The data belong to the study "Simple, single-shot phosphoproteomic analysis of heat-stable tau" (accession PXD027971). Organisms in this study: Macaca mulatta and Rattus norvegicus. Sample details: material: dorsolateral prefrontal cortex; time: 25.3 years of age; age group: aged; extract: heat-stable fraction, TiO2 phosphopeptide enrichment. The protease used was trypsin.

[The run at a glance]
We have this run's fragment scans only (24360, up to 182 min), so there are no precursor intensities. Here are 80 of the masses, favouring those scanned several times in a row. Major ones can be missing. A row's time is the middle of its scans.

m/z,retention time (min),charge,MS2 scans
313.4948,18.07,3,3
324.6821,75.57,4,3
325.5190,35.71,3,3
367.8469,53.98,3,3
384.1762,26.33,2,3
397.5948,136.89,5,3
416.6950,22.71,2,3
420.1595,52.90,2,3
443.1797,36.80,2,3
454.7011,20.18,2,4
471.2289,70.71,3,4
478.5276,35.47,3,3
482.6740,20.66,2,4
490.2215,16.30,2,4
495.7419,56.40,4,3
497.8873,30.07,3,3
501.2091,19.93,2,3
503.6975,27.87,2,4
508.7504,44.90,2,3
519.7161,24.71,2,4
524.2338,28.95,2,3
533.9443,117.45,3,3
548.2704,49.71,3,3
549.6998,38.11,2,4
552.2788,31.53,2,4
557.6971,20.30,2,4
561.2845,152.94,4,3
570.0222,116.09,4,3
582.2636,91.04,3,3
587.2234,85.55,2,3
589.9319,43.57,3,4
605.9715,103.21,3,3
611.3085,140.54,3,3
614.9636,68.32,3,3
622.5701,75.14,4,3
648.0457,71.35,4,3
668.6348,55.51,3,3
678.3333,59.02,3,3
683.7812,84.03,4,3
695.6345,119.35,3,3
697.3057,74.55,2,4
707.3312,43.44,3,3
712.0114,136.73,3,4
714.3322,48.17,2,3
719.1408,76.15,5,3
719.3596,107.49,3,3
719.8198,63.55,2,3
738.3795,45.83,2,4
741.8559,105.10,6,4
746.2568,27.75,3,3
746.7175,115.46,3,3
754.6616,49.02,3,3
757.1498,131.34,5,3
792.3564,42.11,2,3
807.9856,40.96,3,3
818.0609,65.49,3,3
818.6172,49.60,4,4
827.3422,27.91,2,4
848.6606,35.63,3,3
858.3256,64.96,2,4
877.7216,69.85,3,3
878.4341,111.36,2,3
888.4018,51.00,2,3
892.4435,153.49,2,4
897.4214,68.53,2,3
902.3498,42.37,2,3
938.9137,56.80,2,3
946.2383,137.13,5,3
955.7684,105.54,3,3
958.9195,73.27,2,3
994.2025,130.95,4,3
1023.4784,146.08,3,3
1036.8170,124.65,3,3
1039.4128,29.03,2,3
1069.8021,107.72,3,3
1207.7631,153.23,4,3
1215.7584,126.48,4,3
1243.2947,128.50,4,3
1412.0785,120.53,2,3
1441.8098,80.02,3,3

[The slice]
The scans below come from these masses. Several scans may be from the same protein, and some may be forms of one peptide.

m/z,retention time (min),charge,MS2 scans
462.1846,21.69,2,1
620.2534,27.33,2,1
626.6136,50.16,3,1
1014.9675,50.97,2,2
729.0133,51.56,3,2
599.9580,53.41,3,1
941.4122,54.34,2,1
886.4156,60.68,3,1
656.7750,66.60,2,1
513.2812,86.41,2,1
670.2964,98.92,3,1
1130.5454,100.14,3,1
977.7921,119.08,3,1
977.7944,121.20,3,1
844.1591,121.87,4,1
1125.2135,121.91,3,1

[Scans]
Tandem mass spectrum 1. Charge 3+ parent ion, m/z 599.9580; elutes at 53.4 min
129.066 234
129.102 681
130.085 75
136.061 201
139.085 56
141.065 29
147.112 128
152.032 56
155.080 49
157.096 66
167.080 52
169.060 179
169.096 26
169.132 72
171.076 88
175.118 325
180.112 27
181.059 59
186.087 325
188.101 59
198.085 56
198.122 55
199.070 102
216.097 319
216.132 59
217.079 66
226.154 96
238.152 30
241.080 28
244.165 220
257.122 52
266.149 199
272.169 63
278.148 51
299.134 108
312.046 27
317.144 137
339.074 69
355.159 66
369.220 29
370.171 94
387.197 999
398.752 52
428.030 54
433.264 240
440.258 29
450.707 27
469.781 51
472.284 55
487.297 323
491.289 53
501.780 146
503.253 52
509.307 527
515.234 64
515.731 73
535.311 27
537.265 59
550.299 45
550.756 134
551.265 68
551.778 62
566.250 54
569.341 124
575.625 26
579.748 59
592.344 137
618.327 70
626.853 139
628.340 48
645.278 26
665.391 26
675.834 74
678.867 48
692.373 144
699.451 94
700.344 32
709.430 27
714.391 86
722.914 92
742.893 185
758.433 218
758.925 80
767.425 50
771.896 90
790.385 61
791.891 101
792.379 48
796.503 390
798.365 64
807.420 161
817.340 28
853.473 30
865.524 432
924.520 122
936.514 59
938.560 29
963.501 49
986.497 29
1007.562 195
Identified fragments: y1 at 147.112, y2 at 244.165, y4 at 487.297, y6 at 699.451, y7 at 796.503, y7++ at 398.752, y8 at 963.501, y11++ at 618.327, y12++ at 675.834, y14++ at 791.891, b2 at 216.097, b3 at 317.144, y1-H2O at 129.102, y1-NH3 at 130.085, y2-H2O at 226.154, y8-H3PO4 at 865.524, y8-H3PO4++ at 433.264, y11-H3PO4++ at 569.341, y12-H3PO4++ at 626.853, y13-H3PO4++ at 692.373, y14-H3PO4++ at 742.893, b2-H2O at 198.085, b2-NH3 at 199.070, b3-H2O at 299.134, b8-H2O at 817.340, b11-H3PO4++ at 550.756, a2 at 188.101
Peptide: TNTMN(+0.98)GSKS(+79.97)PVISRPK
How sure: probable, 90%

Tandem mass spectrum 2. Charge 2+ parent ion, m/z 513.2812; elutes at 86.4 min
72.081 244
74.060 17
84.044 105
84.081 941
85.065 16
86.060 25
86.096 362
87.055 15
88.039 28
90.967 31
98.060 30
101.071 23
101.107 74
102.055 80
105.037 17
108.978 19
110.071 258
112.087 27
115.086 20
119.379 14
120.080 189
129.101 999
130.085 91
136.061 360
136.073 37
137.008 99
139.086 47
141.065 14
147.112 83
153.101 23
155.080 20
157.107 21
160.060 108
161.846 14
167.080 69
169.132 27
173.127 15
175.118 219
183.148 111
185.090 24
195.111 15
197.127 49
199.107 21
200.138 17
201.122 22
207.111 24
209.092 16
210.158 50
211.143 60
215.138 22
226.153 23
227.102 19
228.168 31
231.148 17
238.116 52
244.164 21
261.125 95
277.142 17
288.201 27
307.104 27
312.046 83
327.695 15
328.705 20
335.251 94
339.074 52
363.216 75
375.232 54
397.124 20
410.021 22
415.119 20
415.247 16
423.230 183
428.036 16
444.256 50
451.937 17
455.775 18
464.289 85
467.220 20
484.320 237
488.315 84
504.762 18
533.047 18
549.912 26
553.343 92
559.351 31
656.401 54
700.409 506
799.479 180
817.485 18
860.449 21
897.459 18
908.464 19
Identified fragments: y1 at 175.118, y2 at 288.201, y4 at 484.320, y7 at 897.459, b2 at 228.168, b3 at 375.232, y1-H2O at 157.107, y5-H3PO4 at 553.343, y6-H3PO4 at 700.409, y7-H3PO4 at 799.479, b2-H2O at 210.158, b2-NH3 at 211.143, b4-H3PO4 at 444.256, a1 at 101.107, precursor-H3PO4++ at 464.289, precursor-NH3++ at 504.762, imm V at 72.081, imm K-NH3 at 84.081, imm L/I at 86.096, imm R-NH3 at 112.087, imm F at 120.080
Peptide: KVFS(+79.97)PVIR
How sure: probable, 90%

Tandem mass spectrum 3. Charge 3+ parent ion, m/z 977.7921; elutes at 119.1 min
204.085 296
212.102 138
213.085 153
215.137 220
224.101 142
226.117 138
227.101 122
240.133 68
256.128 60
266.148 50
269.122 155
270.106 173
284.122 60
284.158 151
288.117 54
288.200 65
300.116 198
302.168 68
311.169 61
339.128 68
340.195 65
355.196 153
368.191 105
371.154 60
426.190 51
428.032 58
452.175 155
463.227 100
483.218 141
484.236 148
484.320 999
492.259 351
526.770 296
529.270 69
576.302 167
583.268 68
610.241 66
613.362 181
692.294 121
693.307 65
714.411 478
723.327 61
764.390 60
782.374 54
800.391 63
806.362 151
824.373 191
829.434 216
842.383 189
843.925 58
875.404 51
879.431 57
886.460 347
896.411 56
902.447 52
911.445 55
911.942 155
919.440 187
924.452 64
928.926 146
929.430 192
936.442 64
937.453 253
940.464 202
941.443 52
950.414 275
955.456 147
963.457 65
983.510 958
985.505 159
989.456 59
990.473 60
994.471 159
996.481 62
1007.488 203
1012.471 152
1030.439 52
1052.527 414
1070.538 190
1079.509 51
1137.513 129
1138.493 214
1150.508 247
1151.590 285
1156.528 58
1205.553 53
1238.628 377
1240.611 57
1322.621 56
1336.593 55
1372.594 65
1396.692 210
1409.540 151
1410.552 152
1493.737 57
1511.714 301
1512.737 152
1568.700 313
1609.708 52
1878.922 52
Identified fragments: y2 at 288.200, y4 at 484.320, y5 at 613.362, y6 at 714.411, y7 at 829.434, y8 at 886.460, y9 at 983.510, y9++ at 492.259, y10 at 1150.508, y12 at 1336.593, y15 at 1609.708, b2 at 215.137, b3 at 302.168, b9 at 842.383, b10 at 955.456, b11 at 1012.471, y10-H3PO4 at 1052.527, y10-H3PO4++ at 526.770, y11-H3PO4 at 1151.590, y11-H3PO4++ at 576.302, y12-H3PO4 at 1238.628, y14-H3PO4 at 1396.692, y15-H3PO4 at 1511.714, y18-H3PO4++ at 911.445, y19-H3PO4 at 1878.922, b3-H2O at 284.158, b4-H2O at 355.196, b5-H2O at 484.236, b9-H2O at 824.373, b10-H2O at 937.453, b11-H2O at 994.471, b13-H2O at 1205.553, internal-PN at 212.102, internal-PD at 213.085, internal-EP at 227.101, internal-GPN at 269.122, internal-GPD at 270.106, internal-EGP at 284.122, internal-SAE at 288.117, internal-PNV at 311.169, internal-GPNV at 368.191, internal-PGDT at 371.154, internal-PNVDG at 483.218
Peptide: TLSAEGPDALGPNVDGTSVS(+79.97)PGDTEPVIR
How sure: confident, 99%

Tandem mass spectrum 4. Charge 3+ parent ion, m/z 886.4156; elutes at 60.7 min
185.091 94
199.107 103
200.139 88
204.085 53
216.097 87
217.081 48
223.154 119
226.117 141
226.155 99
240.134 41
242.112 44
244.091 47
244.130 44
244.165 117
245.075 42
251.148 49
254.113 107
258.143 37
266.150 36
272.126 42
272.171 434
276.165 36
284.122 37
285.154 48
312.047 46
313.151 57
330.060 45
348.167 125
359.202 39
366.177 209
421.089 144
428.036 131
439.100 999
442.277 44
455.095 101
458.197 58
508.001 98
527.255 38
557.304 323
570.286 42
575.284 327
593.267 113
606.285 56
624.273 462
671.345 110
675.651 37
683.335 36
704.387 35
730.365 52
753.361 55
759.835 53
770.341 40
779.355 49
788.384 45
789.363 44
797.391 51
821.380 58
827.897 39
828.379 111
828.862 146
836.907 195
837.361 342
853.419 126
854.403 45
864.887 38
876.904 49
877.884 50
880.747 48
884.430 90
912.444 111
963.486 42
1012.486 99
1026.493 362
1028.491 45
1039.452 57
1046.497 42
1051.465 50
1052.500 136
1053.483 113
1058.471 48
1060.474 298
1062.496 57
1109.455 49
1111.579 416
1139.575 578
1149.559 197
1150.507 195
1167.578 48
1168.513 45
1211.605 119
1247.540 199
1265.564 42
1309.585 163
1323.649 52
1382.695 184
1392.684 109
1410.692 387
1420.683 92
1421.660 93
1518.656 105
Identified fragments: y2 at 272.171, y3 at 359.202, y5 at 557.304, y13 at 1247.540, y13++ at 624.273, y16 at 1518.656, y16++ at 759.835, b3 at 244.130, b10 at 912.444, b11 at 1026.493, b12 at 1139.575, b12++ at 570.286, b14 at 1323.649, b15 at 1410.692, y9-H3PO4 at 797.391, y10-H3PO4 at 884.430, y12-H3PO4 at 1052.500, y13-H3PO4 at 1149.559, y13-H3PO4++ at 575.284, y16-H3PO4 at 1420.683, y18-NH3++ at 864.887, b3-H2O at 226.117, b4-H2O at 313.151, b15-H2O at 1392.684, a12 at 1111.579, a15 at 1382.695, precursor-NH3+++ at 880.747, internal-ASG at 216.097, internal-PSS-H2O at 254.113, internal-PPA at 266.150, internal-PSS at 272.126, internal-GNI at 285.154
Peptide: ATASPRPSSGNIPSSPPASGGGS(+79.97)PTSPR
How sure: probable, 85%
Close rivals: ATASPRPSSGNIPSSPPAS(+79.97)GGGSPTSPR (unlikely, 5%)
Same sequence; the site is what is uncertain.

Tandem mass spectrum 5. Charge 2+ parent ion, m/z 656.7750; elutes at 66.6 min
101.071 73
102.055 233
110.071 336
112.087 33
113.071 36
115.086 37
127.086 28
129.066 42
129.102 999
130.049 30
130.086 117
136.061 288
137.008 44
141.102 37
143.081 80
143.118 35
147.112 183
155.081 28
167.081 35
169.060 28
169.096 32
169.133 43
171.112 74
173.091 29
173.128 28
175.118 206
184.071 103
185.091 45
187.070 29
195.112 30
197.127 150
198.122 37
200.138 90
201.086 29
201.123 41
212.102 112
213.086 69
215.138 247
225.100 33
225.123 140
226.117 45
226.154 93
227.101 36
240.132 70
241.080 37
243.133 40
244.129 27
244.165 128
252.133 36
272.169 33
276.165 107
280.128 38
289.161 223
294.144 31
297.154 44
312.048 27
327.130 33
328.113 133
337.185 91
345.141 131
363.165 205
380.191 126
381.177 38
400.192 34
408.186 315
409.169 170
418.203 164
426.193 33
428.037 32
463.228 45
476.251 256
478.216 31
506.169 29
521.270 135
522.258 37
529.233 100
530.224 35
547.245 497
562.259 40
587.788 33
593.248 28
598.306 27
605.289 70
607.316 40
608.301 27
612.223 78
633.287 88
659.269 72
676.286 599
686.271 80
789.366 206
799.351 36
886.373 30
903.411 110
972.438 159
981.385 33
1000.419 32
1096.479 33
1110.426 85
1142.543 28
Identified fragments: y1 at 175.118, y2 at 289.161, y3 at 418.203, y4 at 547.245, y5 at 676.286, y6 at 789.366, y7 at 903.411, b2 at 243.133, y3-H2O at 400.192, y4-H2O at 529.233, y8-H3PO4 at 972.438, b2-H2O at 225.123, b4-H3PO4 at 426.193, a1 at 102.055, a2 at 215.138, imm R-NH3 at 112.087
Peptide: ELS(+79.97)NLEEENR
How sure: confident, 99%

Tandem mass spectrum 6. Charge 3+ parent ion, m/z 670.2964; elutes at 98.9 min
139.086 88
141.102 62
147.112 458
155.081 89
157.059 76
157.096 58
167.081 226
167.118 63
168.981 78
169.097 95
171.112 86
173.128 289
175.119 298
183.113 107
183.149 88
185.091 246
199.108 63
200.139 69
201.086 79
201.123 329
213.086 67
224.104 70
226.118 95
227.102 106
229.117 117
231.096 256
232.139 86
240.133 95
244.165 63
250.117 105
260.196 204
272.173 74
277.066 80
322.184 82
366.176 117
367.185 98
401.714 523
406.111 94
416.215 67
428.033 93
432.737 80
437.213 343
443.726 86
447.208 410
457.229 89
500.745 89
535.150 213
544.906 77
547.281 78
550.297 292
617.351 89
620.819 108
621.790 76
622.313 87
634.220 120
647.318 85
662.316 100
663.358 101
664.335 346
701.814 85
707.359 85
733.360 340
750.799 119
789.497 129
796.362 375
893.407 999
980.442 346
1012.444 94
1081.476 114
Identified fragments: no assignments
Peptide: none found

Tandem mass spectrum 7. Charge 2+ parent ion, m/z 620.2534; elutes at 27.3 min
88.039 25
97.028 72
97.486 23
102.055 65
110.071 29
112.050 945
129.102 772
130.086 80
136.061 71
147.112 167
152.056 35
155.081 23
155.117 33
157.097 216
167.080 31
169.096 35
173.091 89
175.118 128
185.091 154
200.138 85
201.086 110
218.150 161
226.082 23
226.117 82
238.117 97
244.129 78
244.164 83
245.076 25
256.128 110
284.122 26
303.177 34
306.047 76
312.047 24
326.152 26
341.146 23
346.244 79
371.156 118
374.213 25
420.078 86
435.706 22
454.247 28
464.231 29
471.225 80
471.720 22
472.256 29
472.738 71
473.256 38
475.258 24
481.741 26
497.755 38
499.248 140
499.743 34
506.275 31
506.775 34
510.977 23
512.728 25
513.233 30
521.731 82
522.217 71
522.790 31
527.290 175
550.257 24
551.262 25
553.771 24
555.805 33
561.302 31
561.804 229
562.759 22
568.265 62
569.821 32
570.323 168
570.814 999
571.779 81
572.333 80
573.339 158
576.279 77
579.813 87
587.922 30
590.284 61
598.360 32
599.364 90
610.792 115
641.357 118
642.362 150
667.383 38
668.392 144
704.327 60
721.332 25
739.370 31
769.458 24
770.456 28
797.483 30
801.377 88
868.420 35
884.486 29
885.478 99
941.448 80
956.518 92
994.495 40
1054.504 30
Identified fragments: y1 at 175.118, y3 at 303.177, y4 at 374.213, y5 at 475.258, y6 at 590.284, y7 at 704.327, y8 at 801.377, b2 at 201.086, y9-H3PO4++ at 435.706, y10-H3PO4 at 941.448, y10-H3PO4++ at 471.225, b4-H3PO4 at 341.146, a2 at 173.091, a3 at 244.129, imm D at 88.039, imm E at 102.055
Peptide: AEAS(+79.97)PNDTAGAR
How sure: probable, 90%

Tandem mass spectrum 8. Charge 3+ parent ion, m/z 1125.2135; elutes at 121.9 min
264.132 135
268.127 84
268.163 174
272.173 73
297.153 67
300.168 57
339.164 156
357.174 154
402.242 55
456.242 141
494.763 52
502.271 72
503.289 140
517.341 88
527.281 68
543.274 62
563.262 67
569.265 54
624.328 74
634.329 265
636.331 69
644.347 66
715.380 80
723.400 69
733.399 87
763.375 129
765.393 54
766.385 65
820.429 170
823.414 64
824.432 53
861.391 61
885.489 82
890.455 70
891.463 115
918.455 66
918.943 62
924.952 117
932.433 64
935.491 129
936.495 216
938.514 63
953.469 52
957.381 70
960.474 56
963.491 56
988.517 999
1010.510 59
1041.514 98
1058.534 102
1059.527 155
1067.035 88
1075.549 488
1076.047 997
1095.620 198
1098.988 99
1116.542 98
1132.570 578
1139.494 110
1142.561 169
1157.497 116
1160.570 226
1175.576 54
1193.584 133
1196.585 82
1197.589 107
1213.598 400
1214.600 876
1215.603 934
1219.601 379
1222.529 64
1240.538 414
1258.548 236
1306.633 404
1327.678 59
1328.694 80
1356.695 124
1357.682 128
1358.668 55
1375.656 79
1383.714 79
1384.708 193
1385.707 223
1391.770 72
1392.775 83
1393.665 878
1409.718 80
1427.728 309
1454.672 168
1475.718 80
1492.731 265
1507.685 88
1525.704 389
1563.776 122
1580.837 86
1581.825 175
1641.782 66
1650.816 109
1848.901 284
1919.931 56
Identified fragments: y3 at 402.242, y4 at 503.289, y5 at 634.329, y6 at 733.399, y7 at 820.429, y8 at 891.463, y9 at 988.517, y9++ at 494.763, y10 at 1075.549, y11 at 1132.570, y12 at 1219.601, y13 at 1306.633, y14 at 1393.665, y15 at 1492.731, y16 at 1563.776, y19 at 1848.901, y19++ at 924.952, y20 at 1919.931, y20++ at 960.474, y22++ at 1058.534, b9 at 957.381, b11 at 1157.497, b12 at 1258.548, b14 at 1454.672, b15 at 1525.704, y6-H2O at 715.380, y14-H2O at 1375.656, y15-NH3 at 1475.718, b11-H3PO4 at 1059.527, b11-H2O at 1139.494, b12-H3PO4 at 1160.570, b12-H2O at 1240.538, b14-H3PO4 at 1356.695, b15-H3PO4 at 1427.728, b15-H2O at 1507.685, b19-H2O++ at 932.433, internal-PVA at 268.163, internal-APTS at 357.174, internal-PTSAV at 456.242, internal-PTSAVS at 543.274
Peptide: KLS(+79.97)TTGSSDSITPVAPTSAVSSSGSPASVMTNIR
How sure: unlikely, 35%
Close rivals: KLSTTGS(+79.97)SDSITPVAPTSAVSSSGSPASVMTNIR (unlikely, 20%); KLST(+79.97)TGSSDSITPVAPTSAVSSSGSPASVMTNIR (unlikely, 15%); KLSTT(+79.97)GSSDSITPVAPTSAVSSSGSPASVMTNIR (unlikely, 15%); another sequence or form (unlikely, 15%)
Same sequence; the site is what is uncertain.

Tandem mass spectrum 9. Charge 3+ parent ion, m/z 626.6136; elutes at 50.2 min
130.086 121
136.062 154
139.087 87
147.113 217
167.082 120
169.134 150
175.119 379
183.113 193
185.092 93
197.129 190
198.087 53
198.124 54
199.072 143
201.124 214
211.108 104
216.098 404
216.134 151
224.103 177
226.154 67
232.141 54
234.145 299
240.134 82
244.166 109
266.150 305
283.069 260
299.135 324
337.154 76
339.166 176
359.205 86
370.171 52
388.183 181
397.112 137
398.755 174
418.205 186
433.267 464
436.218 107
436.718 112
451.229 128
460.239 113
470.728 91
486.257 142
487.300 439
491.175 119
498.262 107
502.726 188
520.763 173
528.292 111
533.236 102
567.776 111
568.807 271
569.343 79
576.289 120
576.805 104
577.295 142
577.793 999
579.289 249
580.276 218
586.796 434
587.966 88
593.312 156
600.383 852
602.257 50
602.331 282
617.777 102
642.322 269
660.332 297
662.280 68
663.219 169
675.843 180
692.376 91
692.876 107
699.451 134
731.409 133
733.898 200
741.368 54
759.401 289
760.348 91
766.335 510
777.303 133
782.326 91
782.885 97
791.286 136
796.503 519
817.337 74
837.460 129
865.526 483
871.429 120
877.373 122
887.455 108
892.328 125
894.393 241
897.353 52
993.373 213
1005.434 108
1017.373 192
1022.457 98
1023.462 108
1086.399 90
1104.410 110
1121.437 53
Compared with scan 1, this peptide measures about 79.97 Da heavier. The peaks in common include that scan's b2, y1, y2, y4, y6, y7, y7++ and y12++. Shifted by that mass: that scan's b3 to 397.112.
Identified fragments: y1 at 147.113, y2 at 244.166, y4 at 487.300, y5 at 600.383, y6 at 699.451, y7 at 796.503, y7++ at 398.755, y12++ at 675.843, y13++ at 741.368, b2 at 216.098, b3 at 397.112, y1-NH3 at 130.086, y2-H2O at 226.154, y8-H2O at 865.526, y8-H2O++ at 433.267, y11-H3PO4++ at 569.343, y13-H3PO4++ at 692.376, y14-H3PO4++ at 782.885, b2-H2O at 198.087, b2-NH3 at 199.072, b3-H3PO4 at 299.135, y13-H3PO4++ isotope at 692.876
Peptide: TNT(+79.97)MN(+0.98)GS(+79.97)KSPVISRPK
How sure: probable, 85%
Close rivals: another sequence or form (unlikely, 15%)

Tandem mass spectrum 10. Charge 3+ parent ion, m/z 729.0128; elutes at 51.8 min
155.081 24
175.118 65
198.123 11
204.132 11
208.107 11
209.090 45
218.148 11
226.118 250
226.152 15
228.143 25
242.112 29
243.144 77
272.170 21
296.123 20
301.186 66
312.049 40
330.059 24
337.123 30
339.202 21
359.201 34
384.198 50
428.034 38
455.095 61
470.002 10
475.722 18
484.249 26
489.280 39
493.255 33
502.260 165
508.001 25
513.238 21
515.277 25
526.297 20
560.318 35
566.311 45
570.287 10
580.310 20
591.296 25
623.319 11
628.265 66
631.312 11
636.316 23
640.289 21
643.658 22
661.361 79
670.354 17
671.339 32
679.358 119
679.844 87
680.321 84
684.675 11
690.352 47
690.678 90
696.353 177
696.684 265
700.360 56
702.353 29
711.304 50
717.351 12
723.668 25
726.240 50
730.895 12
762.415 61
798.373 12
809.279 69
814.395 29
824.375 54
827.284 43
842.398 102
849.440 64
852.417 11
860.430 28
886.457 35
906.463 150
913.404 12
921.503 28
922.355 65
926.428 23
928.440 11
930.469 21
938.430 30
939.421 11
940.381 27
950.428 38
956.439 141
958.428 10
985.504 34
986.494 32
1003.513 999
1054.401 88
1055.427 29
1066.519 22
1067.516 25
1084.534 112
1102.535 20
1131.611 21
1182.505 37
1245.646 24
Identified fragments: y1 at 175.118, y5 at 489.280, y6 at 560.318, y7 at 661.361, y8 at 762.415, y9 at 849.440, y10 at 906.463, y11 at 1003.513, y11++ at 502.260, y12 at 1131.611, y12++ at 566.311, y13 at 1245.646, y13++ at 623.319, y17++ at 852.417, b2 at 228.143, b6 at 726.240, b7 at 827.284, b8 at 940.381, b9 at 1054.401, b10 at 1182.505, b11++ at 640.289, y11-H2O at 985.504, y11-NH3 at 986.494, y11-H2O++ at 493.255, y19-H3PO4++ at 930.469, b4-H3PO4 at 384.198, b5-H3PO4 at 513.238, b6-H3PO4 at 628.265, b7-H2O at 809.279, b8-H3PO4 at 842.398, b8-H2O at 922.355, b9-H3PO4 at 956.439, b10-H3PO4 at 1084.534, b11-H3PO4++ at 591.296, precursor-H3PO4+++ at 696.353, internal-PG at 155.081, internal-KP at 226.152, internal-PGS at 242.112, internal-NK at 243.144, precursor-H3PO4+++ isotope at 696.684
Peptide: RASS(+79.97)EDTLNKPGSTTASGVAR
How sure: possible, 60%
Close rivals: RAS(+79.97)SEDTLNKPGSTTASGVAR (unlikely, 35%)
Same sequence; the site is what is uncertain.

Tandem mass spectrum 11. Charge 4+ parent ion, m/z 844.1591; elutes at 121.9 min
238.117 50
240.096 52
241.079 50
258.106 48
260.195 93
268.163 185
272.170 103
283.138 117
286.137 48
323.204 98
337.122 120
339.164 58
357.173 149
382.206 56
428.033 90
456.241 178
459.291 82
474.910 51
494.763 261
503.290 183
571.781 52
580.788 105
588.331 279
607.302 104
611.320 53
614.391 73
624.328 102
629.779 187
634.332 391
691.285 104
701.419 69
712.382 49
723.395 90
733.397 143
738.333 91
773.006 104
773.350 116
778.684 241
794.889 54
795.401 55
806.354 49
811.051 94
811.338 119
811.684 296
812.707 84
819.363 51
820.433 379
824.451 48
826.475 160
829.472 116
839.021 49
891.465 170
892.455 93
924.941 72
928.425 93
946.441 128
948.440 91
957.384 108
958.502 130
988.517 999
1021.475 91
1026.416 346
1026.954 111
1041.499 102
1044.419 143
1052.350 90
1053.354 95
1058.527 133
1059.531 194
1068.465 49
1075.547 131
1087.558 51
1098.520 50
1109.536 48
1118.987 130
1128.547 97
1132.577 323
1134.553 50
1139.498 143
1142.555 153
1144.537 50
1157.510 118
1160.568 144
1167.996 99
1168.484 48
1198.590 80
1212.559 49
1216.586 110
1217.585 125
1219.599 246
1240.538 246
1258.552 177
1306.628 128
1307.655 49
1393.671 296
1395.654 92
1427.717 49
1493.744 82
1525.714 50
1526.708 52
Identified fragments: y4 at 503.290, y5 at 634.332, y6 at 733.397, y7 at 820.433, y8 at 891.465, y9 at 988.517, y9++ at 494.763, y10 at 1075.547, y11 at 1132.577, y12 at 1219.599, y13 at 1306.628, y14 at 1393.671, y19++ at 924.941, y22++ at 1058.527, b6 at 588.331, b9 at 957.384, b10 at 1044.419, b11 at 1157.510, b12 at 1258.552, b12++ at 629.779, b15 at 1525.714, b10-H3PO4 at 946.441, b10-H2O at 1026.416, b11-H3PO4 at 1059.531, b11-H2O at 1139.498, b12-H3PO4 at 1160.568, b12-H2O at 1240.538, b12-H3PO4++ at 580.788, b15-H3PO4 at 1427.717, b19-H3PO4++ at 892.455, internal-PVA at 268.163, internal-PTS at 286.137, internal-APTS at 357.173, internal-PTSAV at 456.241, b15 isotope at 1526.708
Peptide: KLSTTGS(+79.97)SDSITPVAPTSAVSSSGSPASVMTNIR
How sure: possible, 50%
Close rivals: KLSTTGSS(+79.97)DSITPVAPTSAVSSSGSPASVMTNIR (unlikely, 25%); KLS(+79.97)TTGSSDSITPVAPTSAVSSSGSPASVMTNIR (unlikely, 10%); KLST(+79.97)TGSSDSITPVAPTSAVSSSGSPASVMTNIR (unlikely, 5%)
Same sequence; the site is what is uncertain.

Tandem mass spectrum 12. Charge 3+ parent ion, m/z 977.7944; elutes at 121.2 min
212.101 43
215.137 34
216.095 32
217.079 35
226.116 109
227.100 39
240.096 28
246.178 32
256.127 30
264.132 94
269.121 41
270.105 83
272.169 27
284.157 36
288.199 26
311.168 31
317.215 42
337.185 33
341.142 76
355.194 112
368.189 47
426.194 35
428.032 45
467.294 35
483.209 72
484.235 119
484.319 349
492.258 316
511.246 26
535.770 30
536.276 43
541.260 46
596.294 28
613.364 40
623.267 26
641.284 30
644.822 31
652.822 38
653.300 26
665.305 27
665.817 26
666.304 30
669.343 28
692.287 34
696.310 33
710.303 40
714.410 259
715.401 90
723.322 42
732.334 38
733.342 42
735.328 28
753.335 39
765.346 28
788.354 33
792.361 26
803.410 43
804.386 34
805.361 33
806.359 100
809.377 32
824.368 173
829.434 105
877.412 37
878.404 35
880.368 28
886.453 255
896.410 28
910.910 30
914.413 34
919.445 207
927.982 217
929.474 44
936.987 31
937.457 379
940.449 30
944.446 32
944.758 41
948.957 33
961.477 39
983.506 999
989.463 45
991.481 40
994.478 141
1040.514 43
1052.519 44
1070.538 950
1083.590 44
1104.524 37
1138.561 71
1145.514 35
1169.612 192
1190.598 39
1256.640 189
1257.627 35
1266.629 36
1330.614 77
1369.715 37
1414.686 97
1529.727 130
The same precursor as scan 3, but 2 min later. A modification may sit on another residue here, which would move the fragments between the two sites. Recurring here: that scan's y2, y4, y5, y6, y7, y8, y9 and y9++.
Identified fragments: y2 at 288.199, y4 at 484.319, y5 at 613.364, y6 at 714.410, y7 at 829.434, y8 at 886.453, y9 at 983.506, y9++ at 492.258, y10 at 1070.538, y10++ at 535.770, y11 at 1169.612, y12 at 1256.640, y14 at 1414.686, y15 at 1529.727, y19++ at 948.957, b2 at 215.137, y4-NH3 at 467.294, y10-H2O at 1052.519, y19-NH3++ at 940.449, y23-NH3++ at 1138.561, b3-H3PO4 at 284.157, b4-H3PO4 at 355.194, b5-H3PO4 at 484.235, b6-H3PO4 at 541.260, b8-H3PO4 at 753.335, b9-H3PO4 at 824.368, b10-H3PO4 at 937.457, b11-H3PO4 at 994.478, internal-PN at 212.101, internal-DT at 217.079, internal-EP at 227.100, internal-GPN at 269.121, internal-GPD at 270.105, internal-PNV at 311.168, internal-GPDA at 341.142, internal-GPNV at 368.189, internal-PNVD at 426.194
Peptide: TLS(+79.97)AEGPDALGPNVDGTSVSPGDTEPVIR
How sure: likely, 80%
Close rivals: T(+79.97)LSAEGPDALGPNVDGTSVSPGDTEPVIR (unlikely, 15%)
Same sequence; the site is what is uncertain.

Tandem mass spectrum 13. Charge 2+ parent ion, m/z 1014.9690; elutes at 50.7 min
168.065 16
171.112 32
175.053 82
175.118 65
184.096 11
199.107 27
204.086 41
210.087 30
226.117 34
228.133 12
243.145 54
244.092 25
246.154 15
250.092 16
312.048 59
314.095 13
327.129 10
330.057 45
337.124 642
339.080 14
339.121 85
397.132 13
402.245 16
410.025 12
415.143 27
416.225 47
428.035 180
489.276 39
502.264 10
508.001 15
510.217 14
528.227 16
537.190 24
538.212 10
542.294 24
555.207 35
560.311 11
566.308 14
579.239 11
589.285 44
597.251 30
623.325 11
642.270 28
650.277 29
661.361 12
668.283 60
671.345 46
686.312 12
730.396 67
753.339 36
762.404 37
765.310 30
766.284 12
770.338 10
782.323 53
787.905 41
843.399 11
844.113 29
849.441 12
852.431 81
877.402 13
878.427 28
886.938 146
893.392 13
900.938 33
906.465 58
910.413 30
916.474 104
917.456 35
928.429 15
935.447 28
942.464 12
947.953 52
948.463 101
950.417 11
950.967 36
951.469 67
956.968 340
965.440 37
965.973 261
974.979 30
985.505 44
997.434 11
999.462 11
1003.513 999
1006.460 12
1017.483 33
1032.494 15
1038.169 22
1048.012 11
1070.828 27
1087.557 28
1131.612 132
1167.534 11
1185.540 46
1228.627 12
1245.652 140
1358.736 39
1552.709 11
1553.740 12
Identified fragments: y1 at 175.118, y2 at 246.154, y4 at 402.245, y5 at 489.276, y6 at 560.311, y7 at 661.361, y8 at 762.404, y9 at 849.441, y10 at 906.465, y11 at 1003.513, y11++ at 502.264, y12 at 1131.612, y12++ at 566.308, y13 at 1245.652, y13++ at 623.325, y14 at 1358.736, y15++ at 730.396, y16++ at 787.905, y17++ at 852.431, y11-H2O at 985.505, y13-NH3 at 1228.627, y18-H3PO4++ at 886.938, b9-H3PO4 at 928.429, b18-H3PO4++ at 843.399, precursor-H3PO4++ at 965.973, precursor-NH3++ at 1006.460, internal-VA at 171.112, internal-LN at 228.133, internal-NK at 243.145
Peptide: ASS(+79.97)EDTLNKPGSTTASGVAR
How sure: probable, 95%

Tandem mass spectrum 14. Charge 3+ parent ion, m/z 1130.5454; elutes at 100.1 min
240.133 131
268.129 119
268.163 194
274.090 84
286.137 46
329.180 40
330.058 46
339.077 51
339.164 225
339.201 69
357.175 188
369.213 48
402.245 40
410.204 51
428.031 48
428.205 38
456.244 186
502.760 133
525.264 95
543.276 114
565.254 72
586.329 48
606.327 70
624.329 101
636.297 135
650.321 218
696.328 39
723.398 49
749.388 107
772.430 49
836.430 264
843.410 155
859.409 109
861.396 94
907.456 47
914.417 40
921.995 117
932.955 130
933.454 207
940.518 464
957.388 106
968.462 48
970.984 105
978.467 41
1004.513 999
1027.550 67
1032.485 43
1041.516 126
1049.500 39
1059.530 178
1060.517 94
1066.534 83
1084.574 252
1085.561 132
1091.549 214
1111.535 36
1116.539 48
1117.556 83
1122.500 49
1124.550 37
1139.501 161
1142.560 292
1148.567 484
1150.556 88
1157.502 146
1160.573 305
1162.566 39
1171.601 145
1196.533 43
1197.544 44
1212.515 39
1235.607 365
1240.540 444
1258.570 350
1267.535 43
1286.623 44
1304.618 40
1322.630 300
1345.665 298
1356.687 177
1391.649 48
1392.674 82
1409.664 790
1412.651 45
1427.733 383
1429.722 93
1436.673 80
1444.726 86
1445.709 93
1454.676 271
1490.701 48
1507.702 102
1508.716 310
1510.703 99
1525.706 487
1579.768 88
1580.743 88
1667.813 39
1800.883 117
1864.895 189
Identified fragments: y3 at 402.245, y5 at 650.321, y6 at 749.388, y7 at 836.430, y8 at 907.456, y9 at 1004.513, y9++ at 502.760, y10 at 1091.549, y11 at 1148.567, y12 at 1235.607, y13 at 1322.630, y14 at 1409.664, y15 at 1508.716, y16 at 1579.768, y19 at 1864.895, y19++ at 932.955, y20++ at 968.462, y22++ at 1066.534, b9 at 957.388, b11 at 1157.502, b12 at 1258.570, b14 at 1454.676, b15 at 1525.706, y5-CH4SO at 586.329, y7-CH4SO at 772.430, y7-NH3++ at 410.204, y9-CH4SO at 940.518, y10-CH4SO at 1027.550, y11-CH4SO at 1084.574, y12-CH4SO at 1171.601, y13-H2O at 1304.618, y14-CH4SO at 1345.665, y14-H2O at 1391.649, y14-H2O++ at 696.328, y15-CH4SO at 1444.726, y15-H2O at 1490.701, b7-H3PO4++ at 329.180, b9-H3PO4 at 859.409, b11-H3PO4 at 1059.530, b11-H2O at 1139.501, b12-H3PO4 at 1160.573, b12-H2O at 1240.540, b14-H3PO4 at 1356.687, b14-H2O at 1436.673, b15-H3PO4 at 1427.733, b15-H2O at 1507.702, b31-H3PO4++ at 1445.709, precursor-H2O+++ at 1124.550, internal-PTS-H2O at 268.129, internal-PVA at 268.163, internal-PTS at 286.137, internal-APTS at 357.175, internal-TPVA at 369.213, internal-PTSAV at 456.244, internal-PTSAVS at 543.276, y19++ isotope at 933.454
Peptide: KLS(+79.97)TTGSSDSITPVAPTSAVSSSGSPASVM(+15.99)TNIR
How sure: unlikely, 35%
Close rivals: KLSTTGS(+79.97)SDSITPVAPTSAVSSSGSPASVM(+15.99)TNIR (unlikely, 20%); KLST(+79.97)TGSSDSITPVAPTSAVSSSGSPASVM(+15.99)TNIR (unlikely, 20%); KLSTT(+79.97)GSSDSITPVAPTSAVSSSGSPASVM(+15.99)TNIR (unlikely, 15%)
Same sequence; the site is what is uncertain.

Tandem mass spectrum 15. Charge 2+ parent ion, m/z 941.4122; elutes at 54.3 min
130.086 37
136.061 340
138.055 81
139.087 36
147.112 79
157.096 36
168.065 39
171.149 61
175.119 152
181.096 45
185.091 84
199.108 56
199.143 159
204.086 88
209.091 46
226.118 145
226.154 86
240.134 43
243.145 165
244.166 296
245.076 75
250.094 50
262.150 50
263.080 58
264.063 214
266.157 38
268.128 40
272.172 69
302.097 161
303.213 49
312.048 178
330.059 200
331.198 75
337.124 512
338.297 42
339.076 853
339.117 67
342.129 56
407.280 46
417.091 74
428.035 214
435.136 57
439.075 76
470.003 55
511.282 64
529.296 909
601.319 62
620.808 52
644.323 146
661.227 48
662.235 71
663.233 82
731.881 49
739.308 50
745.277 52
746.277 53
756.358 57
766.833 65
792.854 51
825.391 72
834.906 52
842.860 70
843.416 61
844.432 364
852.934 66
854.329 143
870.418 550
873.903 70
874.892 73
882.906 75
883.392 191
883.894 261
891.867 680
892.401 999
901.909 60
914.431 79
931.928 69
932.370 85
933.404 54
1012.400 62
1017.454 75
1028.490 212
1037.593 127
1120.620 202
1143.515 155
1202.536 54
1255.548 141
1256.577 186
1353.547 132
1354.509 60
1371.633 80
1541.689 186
Identified fragments: y1 at 147.112, y2 at 244.166, y3 at 331.198, y5 at 529.296, y6 at 644.323, y8 at 870.418, y10 at 1028.490, y11 at 1143.515, y13 at 1371.633, b2 at 243.145, b6 at 739.308, b7 at 854.329, b9 at 1012.400, y1-NH3 at 130.086, y2-H2O at 226.154, y5-H2O at 511.282, y15-H3PO4 at 1541.689, b2-NH3 at 226.118, b7-H3PO4 at 756.358, b9-H3PO4 at 914.431, b12-H3PO4 at 1255.548, internal-PED at 342.129
Peptide: KNST(+79.97)DLDSAPEDPTSPK
How sure: possible, 55%
Close rivals: KNS(+79.97)TDLDSAPEDPTSPK (possible, 40%)
Same sequence; the site is what is uncertain.

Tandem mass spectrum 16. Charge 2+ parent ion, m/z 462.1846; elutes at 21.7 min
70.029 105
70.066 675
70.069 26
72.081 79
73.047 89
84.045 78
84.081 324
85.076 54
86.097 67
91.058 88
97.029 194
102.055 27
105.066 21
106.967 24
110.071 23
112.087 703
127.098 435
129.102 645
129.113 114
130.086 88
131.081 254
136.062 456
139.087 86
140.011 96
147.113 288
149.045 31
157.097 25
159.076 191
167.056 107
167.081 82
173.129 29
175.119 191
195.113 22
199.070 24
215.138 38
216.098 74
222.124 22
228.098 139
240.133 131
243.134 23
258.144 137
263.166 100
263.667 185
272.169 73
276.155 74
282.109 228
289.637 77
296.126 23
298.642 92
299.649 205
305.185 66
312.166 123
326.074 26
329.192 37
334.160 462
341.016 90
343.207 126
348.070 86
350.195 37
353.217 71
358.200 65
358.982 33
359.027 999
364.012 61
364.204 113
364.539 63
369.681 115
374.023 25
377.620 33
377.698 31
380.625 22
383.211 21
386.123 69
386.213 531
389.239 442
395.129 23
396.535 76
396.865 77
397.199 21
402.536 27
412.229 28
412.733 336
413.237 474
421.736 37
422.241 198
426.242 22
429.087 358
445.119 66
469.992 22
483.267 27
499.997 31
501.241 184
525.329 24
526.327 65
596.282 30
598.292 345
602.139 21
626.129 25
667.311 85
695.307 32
Identified fragments: y1 at 175.119, y2 at 272.169, y3 at 329.192, y4 at 386.213, y5 at 501.241, y6 at 598.292, y6++ at 299.649, b2 at 159.076, b3 at 326.074, y3-NH3 at 312.166, y7-H3PO4 at 667.311, y7-H3PO4++ at 334.160, y8-H3PO4++ at 369.681, b3-H3PO4 at 228.098, a2 at 131.081, imm P at 70.066, imm R-NH3 at 112.087, imm R at 129.113
Peptide: SAS(+79.97)PDGGPR
How sure: confident, 99%

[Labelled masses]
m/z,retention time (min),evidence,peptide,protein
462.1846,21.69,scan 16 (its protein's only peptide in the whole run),SAS(+79.97)PDGGPR,GIGYF1 (rests on one peptide)
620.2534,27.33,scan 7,AEAS(+79.97)PNDTAGAR,CIC
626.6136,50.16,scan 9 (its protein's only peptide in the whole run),TNT(+79.97)MN(+0.98)GS(+79.97)KSPVISRPK,ENAH (rests on one peptide)
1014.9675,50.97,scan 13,ASS(+79.97)EDTLNKPGSTTASGVAR,SPECC1
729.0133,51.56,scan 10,RASS(+79.97)EDTLNKPGSTTASGVAR (site uncertain),SPECC1
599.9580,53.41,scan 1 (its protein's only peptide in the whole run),TNTMN(+0.98)GSKS(+79.97)PVISRPK,ENAH (rests on one peptide)
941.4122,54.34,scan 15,KNST(+79.97)DLDSAPEDPTSPK (site uncertain),CIC
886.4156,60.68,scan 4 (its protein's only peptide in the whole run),ATASPRPSSGNIPSSPPASGGGS(+79.97)PTSPR (site uncertain),BIN2 (rests on one peptide)
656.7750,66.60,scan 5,ELS(+79.97)NLEEENR,SPECC1
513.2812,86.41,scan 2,KVFS(+79.97)PVIR,CIC
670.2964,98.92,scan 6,unknown,-
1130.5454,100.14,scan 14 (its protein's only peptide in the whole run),KLS(+79.97)TTGSSDSITPVAPTSAVSSSGSPASVM(+15.99)TNIR (site uncertain),TSC22D1 (rests on one peptide)
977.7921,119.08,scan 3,TLSAEGPDALGPNVDGTSVS(+79.97)PGDTEPVIR,SPECC1
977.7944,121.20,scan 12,TLS(+79.97)AEGPDALGPNVDGTSVSPGDTEPVIR (site uncertain),SPECC1
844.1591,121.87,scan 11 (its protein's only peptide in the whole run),KLSTTGS(+79.97)SDSITPVAPTSAVSSSGSPASVMTNIR (site uncertain),TSC22D1 (rests on one peptide)
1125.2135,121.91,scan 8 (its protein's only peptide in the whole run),KLS(+79.97)TTGSSDSITPVAPTSAVSSSGSPASVMTNIR (site uncertain),TSC22D1 (rests on one peptide)

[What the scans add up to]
- Scans 2, 7 and 15: 3 peptides of Protein capicua homolog (CIC, A0A1D5R6C9). These scans cover residues 1402-1409, 1606-1617 and 2304-2320 of its 2517 residues.
- Scans 3, 5, 10, 12 and 13: 4 peptides of Sperm antigen with calponin homology and coiled-coil domains 1 (SPECC1, F6YFS0). These scans cover residues 52-72, 199-227 and 239-248 of its 1068 residues.